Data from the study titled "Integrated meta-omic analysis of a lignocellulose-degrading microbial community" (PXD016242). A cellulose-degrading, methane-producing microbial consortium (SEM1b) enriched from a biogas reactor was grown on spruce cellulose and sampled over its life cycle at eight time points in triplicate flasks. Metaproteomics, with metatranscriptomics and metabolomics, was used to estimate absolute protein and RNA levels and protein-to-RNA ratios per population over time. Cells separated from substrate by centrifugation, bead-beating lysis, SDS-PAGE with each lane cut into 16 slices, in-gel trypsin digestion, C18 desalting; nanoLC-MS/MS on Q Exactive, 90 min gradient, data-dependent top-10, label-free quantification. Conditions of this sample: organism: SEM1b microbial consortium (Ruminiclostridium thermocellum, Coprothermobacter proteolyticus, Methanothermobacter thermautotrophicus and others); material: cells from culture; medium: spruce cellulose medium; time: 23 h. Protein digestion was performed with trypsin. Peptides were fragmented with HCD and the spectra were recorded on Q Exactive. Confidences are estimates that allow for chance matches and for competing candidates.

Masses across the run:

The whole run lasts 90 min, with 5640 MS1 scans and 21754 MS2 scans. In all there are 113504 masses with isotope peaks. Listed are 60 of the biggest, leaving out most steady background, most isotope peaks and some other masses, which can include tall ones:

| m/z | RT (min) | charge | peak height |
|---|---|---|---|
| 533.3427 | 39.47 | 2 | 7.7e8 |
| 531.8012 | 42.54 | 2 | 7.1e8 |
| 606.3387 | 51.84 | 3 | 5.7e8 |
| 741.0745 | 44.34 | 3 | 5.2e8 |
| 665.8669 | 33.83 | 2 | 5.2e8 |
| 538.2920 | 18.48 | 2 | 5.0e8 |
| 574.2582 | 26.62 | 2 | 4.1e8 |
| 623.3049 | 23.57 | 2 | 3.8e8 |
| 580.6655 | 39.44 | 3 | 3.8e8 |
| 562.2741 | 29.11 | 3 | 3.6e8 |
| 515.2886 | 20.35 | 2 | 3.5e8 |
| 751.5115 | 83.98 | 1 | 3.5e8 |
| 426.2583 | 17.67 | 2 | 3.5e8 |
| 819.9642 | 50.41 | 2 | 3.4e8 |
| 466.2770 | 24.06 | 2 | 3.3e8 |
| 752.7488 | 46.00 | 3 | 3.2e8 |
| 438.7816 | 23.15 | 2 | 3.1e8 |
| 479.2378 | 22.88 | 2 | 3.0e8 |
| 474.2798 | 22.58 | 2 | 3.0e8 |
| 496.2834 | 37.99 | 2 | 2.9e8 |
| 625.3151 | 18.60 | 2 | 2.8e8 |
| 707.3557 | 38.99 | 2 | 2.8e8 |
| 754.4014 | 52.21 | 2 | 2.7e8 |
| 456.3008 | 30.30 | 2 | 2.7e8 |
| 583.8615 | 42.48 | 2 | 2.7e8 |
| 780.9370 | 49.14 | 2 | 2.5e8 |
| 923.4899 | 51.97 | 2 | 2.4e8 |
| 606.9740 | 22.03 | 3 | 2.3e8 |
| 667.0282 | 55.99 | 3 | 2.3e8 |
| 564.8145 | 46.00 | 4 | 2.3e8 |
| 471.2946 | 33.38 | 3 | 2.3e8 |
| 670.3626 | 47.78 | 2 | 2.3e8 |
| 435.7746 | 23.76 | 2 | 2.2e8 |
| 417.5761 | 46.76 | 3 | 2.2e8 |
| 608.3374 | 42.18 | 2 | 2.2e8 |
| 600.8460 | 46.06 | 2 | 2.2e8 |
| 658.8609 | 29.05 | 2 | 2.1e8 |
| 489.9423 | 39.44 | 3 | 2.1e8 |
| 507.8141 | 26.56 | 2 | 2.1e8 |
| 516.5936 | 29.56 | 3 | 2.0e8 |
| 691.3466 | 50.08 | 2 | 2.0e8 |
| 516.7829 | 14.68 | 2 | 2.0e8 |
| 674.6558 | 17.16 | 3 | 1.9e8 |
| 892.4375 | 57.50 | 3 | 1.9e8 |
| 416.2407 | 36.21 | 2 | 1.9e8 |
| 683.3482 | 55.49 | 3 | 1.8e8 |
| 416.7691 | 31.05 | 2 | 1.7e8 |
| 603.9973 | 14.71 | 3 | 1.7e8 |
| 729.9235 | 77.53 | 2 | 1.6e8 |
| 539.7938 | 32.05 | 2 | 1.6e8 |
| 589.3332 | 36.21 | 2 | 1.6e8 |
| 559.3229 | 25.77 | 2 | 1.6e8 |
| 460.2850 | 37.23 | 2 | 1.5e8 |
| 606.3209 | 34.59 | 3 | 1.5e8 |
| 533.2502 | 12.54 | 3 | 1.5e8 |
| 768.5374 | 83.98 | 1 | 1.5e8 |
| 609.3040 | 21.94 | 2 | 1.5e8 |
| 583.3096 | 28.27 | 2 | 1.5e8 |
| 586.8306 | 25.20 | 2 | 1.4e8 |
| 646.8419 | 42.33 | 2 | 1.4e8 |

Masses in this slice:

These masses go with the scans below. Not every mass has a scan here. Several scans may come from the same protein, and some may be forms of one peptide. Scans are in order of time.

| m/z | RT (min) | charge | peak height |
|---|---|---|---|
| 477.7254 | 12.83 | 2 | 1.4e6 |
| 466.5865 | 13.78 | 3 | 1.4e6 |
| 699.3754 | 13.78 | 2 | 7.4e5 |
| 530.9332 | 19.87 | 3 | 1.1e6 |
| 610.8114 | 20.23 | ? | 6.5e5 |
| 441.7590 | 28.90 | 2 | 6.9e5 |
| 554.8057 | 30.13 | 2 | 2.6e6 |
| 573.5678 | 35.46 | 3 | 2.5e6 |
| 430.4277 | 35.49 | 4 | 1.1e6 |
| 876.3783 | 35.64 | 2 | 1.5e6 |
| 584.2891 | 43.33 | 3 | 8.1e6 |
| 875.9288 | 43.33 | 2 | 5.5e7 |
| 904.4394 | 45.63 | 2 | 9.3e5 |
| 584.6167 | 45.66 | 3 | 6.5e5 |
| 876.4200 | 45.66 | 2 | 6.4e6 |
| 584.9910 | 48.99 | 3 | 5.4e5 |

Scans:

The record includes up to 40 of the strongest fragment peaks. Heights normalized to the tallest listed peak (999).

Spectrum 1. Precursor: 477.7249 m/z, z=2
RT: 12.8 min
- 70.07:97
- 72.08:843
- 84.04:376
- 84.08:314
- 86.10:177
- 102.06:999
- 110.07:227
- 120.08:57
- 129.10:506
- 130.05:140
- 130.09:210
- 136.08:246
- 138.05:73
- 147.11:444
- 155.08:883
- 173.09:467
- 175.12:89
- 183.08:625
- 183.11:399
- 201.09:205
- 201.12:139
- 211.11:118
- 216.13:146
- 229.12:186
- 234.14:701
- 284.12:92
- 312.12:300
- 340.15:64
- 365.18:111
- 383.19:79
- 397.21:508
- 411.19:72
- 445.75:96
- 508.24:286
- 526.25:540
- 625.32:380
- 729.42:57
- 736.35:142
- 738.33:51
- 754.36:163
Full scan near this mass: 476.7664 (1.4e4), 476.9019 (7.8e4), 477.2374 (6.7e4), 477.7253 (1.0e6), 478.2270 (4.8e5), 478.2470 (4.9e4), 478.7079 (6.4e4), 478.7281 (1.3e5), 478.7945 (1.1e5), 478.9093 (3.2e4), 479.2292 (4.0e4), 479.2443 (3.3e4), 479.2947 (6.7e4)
Ion assignments:
147.11: y1 +K
234.14: y2 +S
397.21: y3 +Y
526.25: y4 +E
625.32: y5 +V
754.36: y6 +Q[+0.9840]
201.09: b2 +EA
129.10: y1-18
130.09: y1-17
216.13: y2-18
508.24: y4-18
736.35: y6-18
183.08: b2-18
312.12: b3-18
411.19: b4-18
102.06: a1
173.09: a2
201.12: int(Q[+0.9840]V-28)
229.12: int(Q[+0.9840]V)
72.08: imm. V
84.04: imm. E-18
84.08: imm. K-17
136.08: imm. Y
Possible sequences:
1) EAQ[+0.9840]VEYSK (confident, 99%)

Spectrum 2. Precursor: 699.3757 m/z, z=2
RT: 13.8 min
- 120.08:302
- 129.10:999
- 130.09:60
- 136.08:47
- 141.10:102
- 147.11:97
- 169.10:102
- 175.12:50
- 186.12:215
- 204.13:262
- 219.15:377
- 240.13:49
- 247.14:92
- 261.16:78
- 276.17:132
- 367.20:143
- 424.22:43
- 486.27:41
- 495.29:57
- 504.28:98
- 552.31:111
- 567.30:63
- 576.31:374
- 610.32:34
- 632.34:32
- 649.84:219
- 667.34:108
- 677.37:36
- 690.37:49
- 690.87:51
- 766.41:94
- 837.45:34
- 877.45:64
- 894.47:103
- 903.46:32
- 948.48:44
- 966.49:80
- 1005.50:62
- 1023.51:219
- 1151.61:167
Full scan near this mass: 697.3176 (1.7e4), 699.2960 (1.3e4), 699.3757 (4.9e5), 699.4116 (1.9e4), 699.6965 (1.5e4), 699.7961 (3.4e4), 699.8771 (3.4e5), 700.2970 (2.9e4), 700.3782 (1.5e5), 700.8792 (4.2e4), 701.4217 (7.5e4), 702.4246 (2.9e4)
Ion assignments:
147.11: y1 +K
204.13: y2 +G
367.20: y3 +Y
495.29: y4 +K
667.34: y5 +D[+57.0215]
766.41: y6 +V
894.47: y7 +Q
1023.51: y8 +E
1151.61: y9 +K
576.31: y9^2
649.84: y10^2 +F
247.14: b2 +VF
504.28: b4 +KE
632.34: b5 +Q
903.46: b7 +VD[+57.0215]
129.10: y1-18
130.09: y1-17
186.12: y2-18
877.45: y7-17
1005.50: y8-18
567.30: y9-18^2
486.27: b4-18
219.15: a2
690.37: precursor-18^2
690.87: precursor-17^2
276.17: int(FK)
120.08: imm. F
136.08: imm. Y
Possible sequences:
1) VFKEQVD[+57.0215]KYGK (tentative, 50%)
2) VFKEQVDK[+57.0215]YGK (doubtful, 20%)
3) other (doubtful, 30%)

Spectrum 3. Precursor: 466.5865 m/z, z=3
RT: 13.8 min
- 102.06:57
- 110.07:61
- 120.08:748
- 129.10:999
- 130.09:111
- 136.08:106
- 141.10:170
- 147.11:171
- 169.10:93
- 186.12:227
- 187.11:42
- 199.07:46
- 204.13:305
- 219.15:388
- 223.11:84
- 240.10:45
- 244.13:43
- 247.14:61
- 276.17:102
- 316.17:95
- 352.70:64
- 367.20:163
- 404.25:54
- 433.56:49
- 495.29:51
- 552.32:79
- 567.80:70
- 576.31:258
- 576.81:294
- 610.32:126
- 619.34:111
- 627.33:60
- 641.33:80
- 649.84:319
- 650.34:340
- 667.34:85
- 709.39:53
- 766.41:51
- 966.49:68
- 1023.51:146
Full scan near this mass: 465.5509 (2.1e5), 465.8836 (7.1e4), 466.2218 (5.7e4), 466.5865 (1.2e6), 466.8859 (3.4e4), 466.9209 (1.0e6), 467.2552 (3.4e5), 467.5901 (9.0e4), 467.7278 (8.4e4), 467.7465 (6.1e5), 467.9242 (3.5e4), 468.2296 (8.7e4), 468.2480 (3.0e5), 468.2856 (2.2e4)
Ion assignments:
147.11: y1 +K
204.13: y2 +G
367.20: y3 +Y
495.29: y4 +K
610.32: y5 +D
709.39: y6 +V
966.49: y8 +EQ
576.31: y9^2 +K[+57.0215]
649.84: y10^2 +F
433.56: y10^3
247.14: b2 +VF
129.10: y1-18
130.09: y1-17
186.12: y2-18
187.11: y2-17
567.80: y9-17^2
219.15: a2
244.13: int(DK)
102.06: imm. E
120.08: imm. F
136.08: imm. Y
576.81: y9^2 M+1
650.34: y10^2 M+1
Possible sequences:
1) VFK[+57.0215]EQVDKYGK (doubtful, 35%)
2) VFKEQVDK[+57.0215]YGK (doubtful, 25%)
3) VFKE[+57.0215]QVDKYGK (doubtful, 10%)
4) other (doubtful, 30%)

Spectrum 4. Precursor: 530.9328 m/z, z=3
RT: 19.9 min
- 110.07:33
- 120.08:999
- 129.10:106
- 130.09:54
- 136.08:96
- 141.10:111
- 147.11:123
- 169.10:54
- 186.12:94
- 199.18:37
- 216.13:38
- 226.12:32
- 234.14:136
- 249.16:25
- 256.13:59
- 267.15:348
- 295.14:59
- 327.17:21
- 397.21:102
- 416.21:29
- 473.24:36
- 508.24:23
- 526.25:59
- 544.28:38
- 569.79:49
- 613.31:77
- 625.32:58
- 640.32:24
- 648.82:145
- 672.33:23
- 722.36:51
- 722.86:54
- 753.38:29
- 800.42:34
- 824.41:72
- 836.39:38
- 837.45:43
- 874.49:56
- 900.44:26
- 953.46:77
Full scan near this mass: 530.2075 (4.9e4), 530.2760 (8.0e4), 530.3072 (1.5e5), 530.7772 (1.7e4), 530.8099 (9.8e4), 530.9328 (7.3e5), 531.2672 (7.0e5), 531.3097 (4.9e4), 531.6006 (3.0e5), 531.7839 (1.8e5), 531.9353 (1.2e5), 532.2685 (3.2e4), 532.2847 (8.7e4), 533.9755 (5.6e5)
Against scan 1, this peptide measures about 636.34 Da heavier. Shared peaks include scan 1's y1, y2, y3, y4 and y5.
Ion assignments:
147.11: y1 +K
234.14: y2 +S
397.21: y3 +Y
526.25: y4 +E
625.32: y5 +V
753.38: y6 +Q
824.41: y7 +A
953.46: y8 +E
569.79: y9^2 +K[+57.0215]
613.31: y10^2 +S
648.82: y11^2 +A
722.36: y12^2 +F
295.14: b2 +FF
129.10: y1-18
130.09: y1-17
216.13: y2-18
508.24: y4-18
267.15: a2
473.24: int(ASK[+57.0215]E)
120.08: imm. F
136.08: imm. Y
722.86: y12^2 M+1
Possible sequences:
1) FFASK[+57.0215]EAQVEYSK (fairly confident, 90%)

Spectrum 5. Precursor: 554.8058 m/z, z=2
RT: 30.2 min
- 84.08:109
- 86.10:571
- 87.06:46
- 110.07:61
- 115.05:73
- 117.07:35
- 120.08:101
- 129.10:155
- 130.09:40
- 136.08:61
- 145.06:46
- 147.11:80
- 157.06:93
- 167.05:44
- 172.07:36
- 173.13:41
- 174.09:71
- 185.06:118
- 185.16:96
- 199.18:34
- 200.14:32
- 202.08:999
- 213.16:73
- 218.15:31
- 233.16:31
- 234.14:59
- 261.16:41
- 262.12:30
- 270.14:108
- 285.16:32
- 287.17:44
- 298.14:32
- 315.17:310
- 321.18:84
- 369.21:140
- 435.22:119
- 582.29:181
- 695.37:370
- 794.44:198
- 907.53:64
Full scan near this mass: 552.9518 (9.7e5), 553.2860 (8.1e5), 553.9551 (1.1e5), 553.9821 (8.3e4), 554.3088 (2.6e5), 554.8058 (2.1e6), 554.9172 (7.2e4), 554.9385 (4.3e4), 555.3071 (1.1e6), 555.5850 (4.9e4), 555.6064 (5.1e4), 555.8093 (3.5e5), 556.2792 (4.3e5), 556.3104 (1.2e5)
Ion assignments:
147.11: y1 +K
234.14: y2 +S
321.18: y3 +S
435.22: y4 +N
582.29: y5 +F
695.37: y6 +I
794.44: y7 +V
907.53: y8 +L
202.08: b2 +SN
315.17: b3 +L
129.10: y1-18
130.09: y1-17
185.06: b2-17
298.14: b3-17
174.09: a2
287.17: a3
185.16: int(LV-28)
213.16: int(LV)
233.16: int(IF-28)
261.16: int(IF)
262.12: int(FN)
84.08: imm. K-17
86.10: imm. L/I
87.06: imm. N
120.08: imm. F
Possible sequences:
1) SNLVIFNSSK (confident, 99%)

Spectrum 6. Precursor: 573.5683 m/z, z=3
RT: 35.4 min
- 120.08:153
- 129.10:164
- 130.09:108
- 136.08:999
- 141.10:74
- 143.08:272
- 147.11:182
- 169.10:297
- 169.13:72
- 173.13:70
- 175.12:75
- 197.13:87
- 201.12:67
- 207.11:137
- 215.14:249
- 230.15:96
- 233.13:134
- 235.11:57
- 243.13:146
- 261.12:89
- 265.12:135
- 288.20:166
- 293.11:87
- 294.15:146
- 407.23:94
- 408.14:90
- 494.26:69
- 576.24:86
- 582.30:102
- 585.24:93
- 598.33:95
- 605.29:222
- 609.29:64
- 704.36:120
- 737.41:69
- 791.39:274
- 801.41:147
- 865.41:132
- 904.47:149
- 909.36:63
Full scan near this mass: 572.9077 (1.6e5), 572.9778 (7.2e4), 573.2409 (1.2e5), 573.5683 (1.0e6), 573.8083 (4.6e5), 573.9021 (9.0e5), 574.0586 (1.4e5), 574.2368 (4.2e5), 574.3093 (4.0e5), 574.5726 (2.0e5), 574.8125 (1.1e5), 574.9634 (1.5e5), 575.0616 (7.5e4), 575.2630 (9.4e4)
Ion assignments:
147.11: y1 +K
294.15: y2 +M[+15.9949]
407.23: y3 +L
494.26: y4 +S
609.29: y5 +D
909.36: y7 +FE[+23.9581]
585.24: y9^2 +PY
143.08: b2 +AA
129.10: y1-18
130.09: y1-17
230.15: y2-64
576.24: y9-18^2
408.14: int(YED)
120.08: imm. F
136.08: imm. Y
Possible sequences:
1) AAYEDPYFEDSLM[+15.9949]K with an aluminium ion in place of three protons (+23.958 Da); the site is not settled (fairly confident, 90%)

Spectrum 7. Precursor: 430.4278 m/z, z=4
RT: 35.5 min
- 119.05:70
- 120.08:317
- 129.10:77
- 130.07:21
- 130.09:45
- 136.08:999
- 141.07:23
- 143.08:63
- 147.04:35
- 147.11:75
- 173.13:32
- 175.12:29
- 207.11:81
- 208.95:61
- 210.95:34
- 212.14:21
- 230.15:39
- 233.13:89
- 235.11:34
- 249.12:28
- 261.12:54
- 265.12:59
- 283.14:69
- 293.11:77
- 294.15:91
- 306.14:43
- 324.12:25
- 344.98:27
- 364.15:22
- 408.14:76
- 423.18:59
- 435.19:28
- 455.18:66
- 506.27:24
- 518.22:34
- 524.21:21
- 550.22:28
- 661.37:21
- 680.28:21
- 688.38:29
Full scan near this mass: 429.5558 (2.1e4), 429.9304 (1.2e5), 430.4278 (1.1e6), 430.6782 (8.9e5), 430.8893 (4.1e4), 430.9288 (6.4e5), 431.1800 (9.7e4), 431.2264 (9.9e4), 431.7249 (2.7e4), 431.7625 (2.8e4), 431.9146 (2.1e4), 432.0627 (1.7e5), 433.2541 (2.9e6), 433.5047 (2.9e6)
Same neutral mass as scan 6, in a different charge state and at about the same time. A modification may sit on another residue here, which would move the fragments between the two sites. The peaks in common include that scan's b2, y1 and y2.
Ion assignments:
147.11: y1 +K
294.15: y2 +M[+15.9949]
455.18: y7^2
143.08: b2 +AA
306.14: b3 +Y
435.19: b4 +E
550.22: b5 +D
129.10: y1-18
130.09: y1-17
230.15: y2-64
423.18: y7-64^2
207.11: int(AY-28)
233.13: int(PY-28)
235.11: int(AY)
261.12: int(PY)
265.12: int(YE-28)
293.11: int(YE)
364.15: int(AYE)
408.14: int(YED)
120.08: imm. F
136.08: imm. Y
Possible sequences:
1) AAYEDPYFEDSLM[+15.9949]K with an aluminium ion in place of three protons (+23.958 Da); the site is not settled (fairly confident, 90%)

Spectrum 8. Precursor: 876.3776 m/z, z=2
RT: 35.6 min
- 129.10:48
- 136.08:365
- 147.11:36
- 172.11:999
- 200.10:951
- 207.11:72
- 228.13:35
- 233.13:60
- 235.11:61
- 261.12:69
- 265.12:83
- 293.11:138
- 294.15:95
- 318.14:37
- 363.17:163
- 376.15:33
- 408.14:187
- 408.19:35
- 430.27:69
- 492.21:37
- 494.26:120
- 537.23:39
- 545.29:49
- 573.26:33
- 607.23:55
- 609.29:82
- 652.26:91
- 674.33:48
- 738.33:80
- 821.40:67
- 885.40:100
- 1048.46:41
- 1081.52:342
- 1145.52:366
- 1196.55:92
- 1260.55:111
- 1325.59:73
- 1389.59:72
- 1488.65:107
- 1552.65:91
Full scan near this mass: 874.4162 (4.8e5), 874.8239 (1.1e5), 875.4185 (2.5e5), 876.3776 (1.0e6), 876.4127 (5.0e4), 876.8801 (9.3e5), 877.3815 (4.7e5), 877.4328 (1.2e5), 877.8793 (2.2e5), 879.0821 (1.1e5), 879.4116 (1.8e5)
Relative to scan 6, this peptide measures about 33.06 Da heavier. Recurring here: that scan's y1, y2, y4 and y5.
Ion assignments:
147.11: y1 +K
294.15: y2 +M[+15.9949]
494.26: y4 +SL
609.29: y5 +D
738.33: y6 +E
885.40: y7 +F
1048.46: y8 +Y
1145.52: y9 +P
573.26: y9^2
1260.55: y10 +D
1389.59: y11 +E
1552.65: y12 +Y
200.10: b2 +[+57.0215]-AA
363.17: b3 +Y
492.21: b4 +E
607.23: b5 +D
129.10: y1-18
430.27: y4-64
545.29: y5-64
674.33: y6-64
821.40: y7-64
1081.52: y9-64
1196.55: y10-64
1325.59: y11-64
1488.65: y12-64
172.11: a2
207.11: int(AY-28)
233.13: int(PY-28)
235.11: int(AY)
261.12: int(PY)
265.12: int(YE-28)
293.11: int(YE)
376.15: int(DPY)
408.14: int(YED)
408.19: int(PYF)
537.23: int(PYFE)
652.26: int(PYFED)
136.08: imm. Y
Possible sequences:
1) [+57.0215]-AAYEDPYFEDSLM[+15.9949]K (leaning, 70%)
2) other (doubtful, 30%)

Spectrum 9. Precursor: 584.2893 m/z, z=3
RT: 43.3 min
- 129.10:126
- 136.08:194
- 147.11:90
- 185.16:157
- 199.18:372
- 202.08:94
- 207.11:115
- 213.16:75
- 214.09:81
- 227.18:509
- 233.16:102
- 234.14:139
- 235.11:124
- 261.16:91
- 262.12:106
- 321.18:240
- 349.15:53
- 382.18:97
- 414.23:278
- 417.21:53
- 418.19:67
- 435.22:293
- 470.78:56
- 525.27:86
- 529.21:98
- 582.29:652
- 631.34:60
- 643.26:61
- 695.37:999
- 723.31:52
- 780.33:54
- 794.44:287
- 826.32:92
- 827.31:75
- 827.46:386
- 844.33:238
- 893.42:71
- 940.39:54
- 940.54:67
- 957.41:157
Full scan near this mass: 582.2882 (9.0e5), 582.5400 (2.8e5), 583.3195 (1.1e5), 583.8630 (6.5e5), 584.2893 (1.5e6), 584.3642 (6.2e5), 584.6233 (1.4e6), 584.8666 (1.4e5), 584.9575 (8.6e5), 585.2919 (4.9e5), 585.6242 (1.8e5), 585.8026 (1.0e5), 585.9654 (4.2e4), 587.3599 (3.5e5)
Against scan 5, the neutral mass is about 642.25 Da heavier. Recurring here: scan 5's y1, y2, y3, y4, y5, y6 and y7. Shifted by that mass: scan 5's b2 to 844.33 (b8 here), b3 to 957.41 (b9 here).
Ion assignments:
147.11: y1 +K
234.14: y2 +S
321.18: y3 +S
435.22: y4 +N
582.29: y5 +F
695.37: y6 +I
794.44: y7 +V
235.11: b2 +YA
382.18: b3 +F
529.21: b4 +M[+15.9949]
643.26: b6 +GG
844.33: b8 +SN
957.41: b9 +L
129.10: y1-18
417.21: y4-18
418.19: y4-17
780.33: b8-64
826.32: b8-18
827.31: b8-17
893.42: b9-64
940.39: b9-17
207.11: a2
185.16: int(LV-28)
202.08: int(SN)
213.16: int(LV)
233.16: int(IF-28)
261.16: int(IF)
262.12: int(FN)
349.15: int(FNS)
414.23: int(SNLV)
136.08: imm. Y
Possible sequences:
1) YAFM[+15.9949]GGSNLVIFNSSK (confident, 99%)

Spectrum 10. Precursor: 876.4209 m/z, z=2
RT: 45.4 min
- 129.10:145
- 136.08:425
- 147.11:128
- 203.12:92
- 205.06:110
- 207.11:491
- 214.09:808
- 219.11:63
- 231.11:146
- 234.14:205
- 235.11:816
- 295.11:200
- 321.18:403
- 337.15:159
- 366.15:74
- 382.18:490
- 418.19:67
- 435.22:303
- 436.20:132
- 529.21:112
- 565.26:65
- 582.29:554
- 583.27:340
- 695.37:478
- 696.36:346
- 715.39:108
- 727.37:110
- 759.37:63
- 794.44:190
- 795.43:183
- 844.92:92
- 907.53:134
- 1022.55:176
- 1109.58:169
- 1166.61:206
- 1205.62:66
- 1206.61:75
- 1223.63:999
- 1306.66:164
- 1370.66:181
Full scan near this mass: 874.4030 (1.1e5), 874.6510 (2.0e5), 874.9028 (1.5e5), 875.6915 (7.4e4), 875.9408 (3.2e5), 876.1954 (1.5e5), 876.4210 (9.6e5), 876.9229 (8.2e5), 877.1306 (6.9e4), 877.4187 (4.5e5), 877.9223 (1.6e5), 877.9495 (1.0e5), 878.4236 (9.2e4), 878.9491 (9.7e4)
Against scan 9, this peptide measures about 0.98 Da heavier. Recurring here: scan 9's b4, y1, y2, y3, y4, y5, y6 and y7.
Ion assignments:
147.11: y1 +K
234.14: y2 +S
321.18: y3 +S
435.22: y4 +N
582.29: y5 +F
695.37: y6 +I
794.44: y7 +V
907.53: y8 +L
1022.55: y9 +N[+0.9840]
1109.58: y10 +S
1166.61: y11 +G
1223.63: y12 +G
1370.66: y13 +M[+15.9949]
759.37: y14^2 +F
235.11: b2 +YA
382.18: b3 +F
529.21: b4 +M[+15.9949]
129.10: y1-18
418.19: y4-17
565.26: y5-17
1205.62: y12-18
1306.66: y13-64
727.37: y14-64^2
207.11: a2
205.06: int(M[+15.9949]G)
219.11: int(AF)
295.11: int(FM[+15.9949])
366.15: int(AFM[+15.9949])
136.08: imm. Y
1206.61: y12-18 M+1
Possible sequences:
1) YAFM[+15.9949]GGSN[+0.9840]LVIFNSSK (confident, 99%)

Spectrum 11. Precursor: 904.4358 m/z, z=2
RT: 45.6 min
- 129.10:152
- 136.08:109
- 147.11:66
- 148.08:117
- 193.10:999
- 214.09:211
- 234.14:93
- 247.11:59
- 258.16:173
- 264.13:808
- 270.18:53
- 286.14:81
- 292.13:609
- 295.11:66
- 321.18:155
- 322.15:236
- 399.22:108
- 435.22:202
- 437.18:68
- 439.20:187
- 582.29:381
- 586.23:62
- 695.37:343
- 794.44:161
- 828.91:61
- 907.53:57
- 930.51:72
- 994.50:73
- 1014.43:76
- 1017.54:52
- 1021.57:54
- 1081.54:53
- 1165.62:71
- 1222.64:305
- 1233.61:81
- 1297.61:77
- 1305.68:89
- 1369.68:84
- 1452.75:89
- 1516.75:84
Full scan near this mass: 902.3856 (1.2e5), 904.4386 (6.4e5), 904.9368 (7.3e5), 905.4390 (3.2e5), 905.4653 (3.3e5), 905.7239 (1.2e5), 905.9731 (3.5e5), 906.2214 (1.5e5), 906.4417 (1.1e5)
Relative to scan 9, this peptide measures about 57.01 Da heavier. Recurring here: that scan's y1, y2, y3, y4, y5, y6 and y7. Shifted by that mass: scan 9's b3 to 439.20, b4 to 586.23, b9 to 1014.43.
Ion assignments:
147.11: y1 +K
234.14: y2 +S
321.18: y3 +S
435.22: y4 +N
582.29: y5 +F
695.37: y6 +I
794.44: y7 +V
907.53: y8 +L
1021.57: y9 +N
1165.62: y11 +GS
1222.64: y12 +G
1369.68: y13 +M[+15.9949]
1516.75: y14 +F
292.13: b2 +[+57.0215]-YA
439.20: b3 +F
586.23: b4 +M[+15.9949]
1014.43: b9
129.10: y1-18
1305.68: y13-64
1452.75: y14-64
193.10: a1
264.13: a2
295.11: int(FM[+15.9949])
136.08: imm. Y
Possible sequences:
1) [+57.0215]-YAFM[+15.9949]GGSNLVIFNSSK (leaning, 70%)
2) other (doubtful, 30%)

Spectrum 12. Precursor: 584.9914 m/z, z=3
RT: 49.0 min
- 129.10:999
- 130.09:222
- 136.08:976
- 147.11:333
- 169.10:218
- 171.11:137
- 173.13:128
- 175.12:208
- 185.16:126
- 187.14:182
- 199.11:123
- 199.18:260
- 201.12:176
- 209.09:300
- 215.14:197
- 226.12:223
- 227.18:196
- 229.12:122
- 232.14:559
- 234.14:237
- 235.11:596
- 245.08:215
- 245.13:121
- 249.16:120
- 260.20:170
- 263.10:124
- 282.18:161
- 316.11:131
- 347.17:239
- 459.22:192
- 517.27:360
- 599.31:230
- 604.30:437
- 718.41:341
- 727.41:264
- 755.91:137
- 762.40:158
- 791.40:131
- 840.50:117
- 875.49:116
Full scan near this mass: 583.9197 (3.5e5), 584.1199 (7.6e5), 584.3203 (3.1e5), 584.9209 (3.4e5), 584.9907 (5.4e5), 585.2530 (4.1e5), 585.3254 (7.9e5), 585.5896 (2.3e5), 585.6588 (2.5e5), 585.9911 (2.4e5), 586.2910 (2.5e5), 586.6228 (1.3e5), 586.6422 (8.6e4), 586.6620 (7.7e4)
Ion assignments:
147.11: y1 +K
234.14: y2 +S
599.31: y5 +FFA
727.41: y6 +K
840.50: y7 +L
755.91: y13^2
129.10: y1-18
130.09: y1-17
226.12: b2-17
Possible sequences:
1) NKD[+14.0157]EAVELLKFFASK (doubtful, 20%)
2) NKDE[+14.0157]AVELLKFFASK (doubtful, 10%)
3) NKDEAVE[+14.0157]LLKFFASK (doubtful, 10%)
4) other (tentative, 60%)

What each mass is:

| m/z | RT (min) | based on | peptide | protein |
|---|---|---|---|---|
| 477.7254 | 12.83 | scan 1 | EAQ[+0.9840]VEYSK | Extracellular solute-binding protein family 1 (A3DE73) |
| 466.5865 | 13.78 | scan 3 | VFK[+57.0215]EQVDKYGK (only a guess) | Extracellular solute-binding protein family 1 (A3DE73), if the peptide is right |
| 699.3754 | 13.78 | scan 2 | VFKEQVD[+57.0215]KYGK (only a guess) | Extracellular solute-binding protein family 1 (A3DE73), if the peptide is right |
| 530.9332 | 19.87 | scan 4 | FFASK[+57.0215]EAQVEYSK | Extracellular solute-binding protein family 1 (A3DE73) |
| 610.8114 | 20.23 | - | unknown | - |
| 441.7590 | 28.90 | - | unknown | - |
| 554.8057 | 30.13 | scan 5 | SNLVIFNSSK | Extracellular solute-binding protein family 1 (A3DE73) |
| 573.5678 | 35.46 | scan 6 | AAYEDPYFEDSLM[+15.9949]K plus an aluminium ion in place of three protons (+23.958 Da), site not determined | Extracellular solute-binding protein family 1 (A3DE73) |
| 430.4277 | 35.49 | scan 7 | AAYEDPYFEDSLM[+15.9949]K and an aluminium ion in place of three protons (+23.958 Da), position not fixed by the fragments | Extracellular solute-binding protein family 1 (A3DE73) |
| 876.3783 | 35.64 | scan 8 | [+57.0215]-AAYEDPYFEDSLM[+15.9949]K (uncertain) | Extracellular solute-binding protein family 1 (A3DE73), if the peptide is right |
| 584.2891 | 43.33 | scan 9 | YAFM[+15.9949]GGSNLVIFNSSK | Extracellular solute-binding protein family 1 (A3DE73) |
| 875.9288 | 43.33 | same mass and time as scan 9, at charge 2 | YAFM[+15.9949]GGSNLVIFNSSK | Extracellular solute-binding protein family 1 (A3DE73) |
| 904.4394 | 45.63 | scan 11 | [+57.0215]-YAFM[+15.9949]GGSNLVIFNSSK (uncertain) | Extracellular solute-binding protein family 1 (A3DE73), if the peptide is right |
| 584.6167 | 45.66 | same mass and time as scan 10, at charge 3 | YAFM[+15.9949]GGSN[+0.9840]LVIFNSSK | Extracellular solute-binding protein family 1 (A3DE73) |
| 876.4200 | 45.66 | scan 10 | YAFM[+15.9949]GGSN[+0.9840]LVIFNSSK | Extracellular solute-binding protein family 1 (A3DE73) |
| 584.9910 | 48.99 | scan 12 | NKD[+14.0157]EAVELLKFFASK (only a guess) | Extracellular solute-binding protein family 1 (A3DE73), if the peptide is right |

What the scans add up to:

- Scans 1, 4, 5, 6, 7, 9 and 10: 5 peptides of Extracellular solute-binding protein family 1 (Cthe_1020, A3DE73, Acetivibrio thermocellus). These scans cover residues 329-344, 355-367 and 377-390 of its 459 residues. Scans 2, 3, 8, 11 and 12 may belong here too.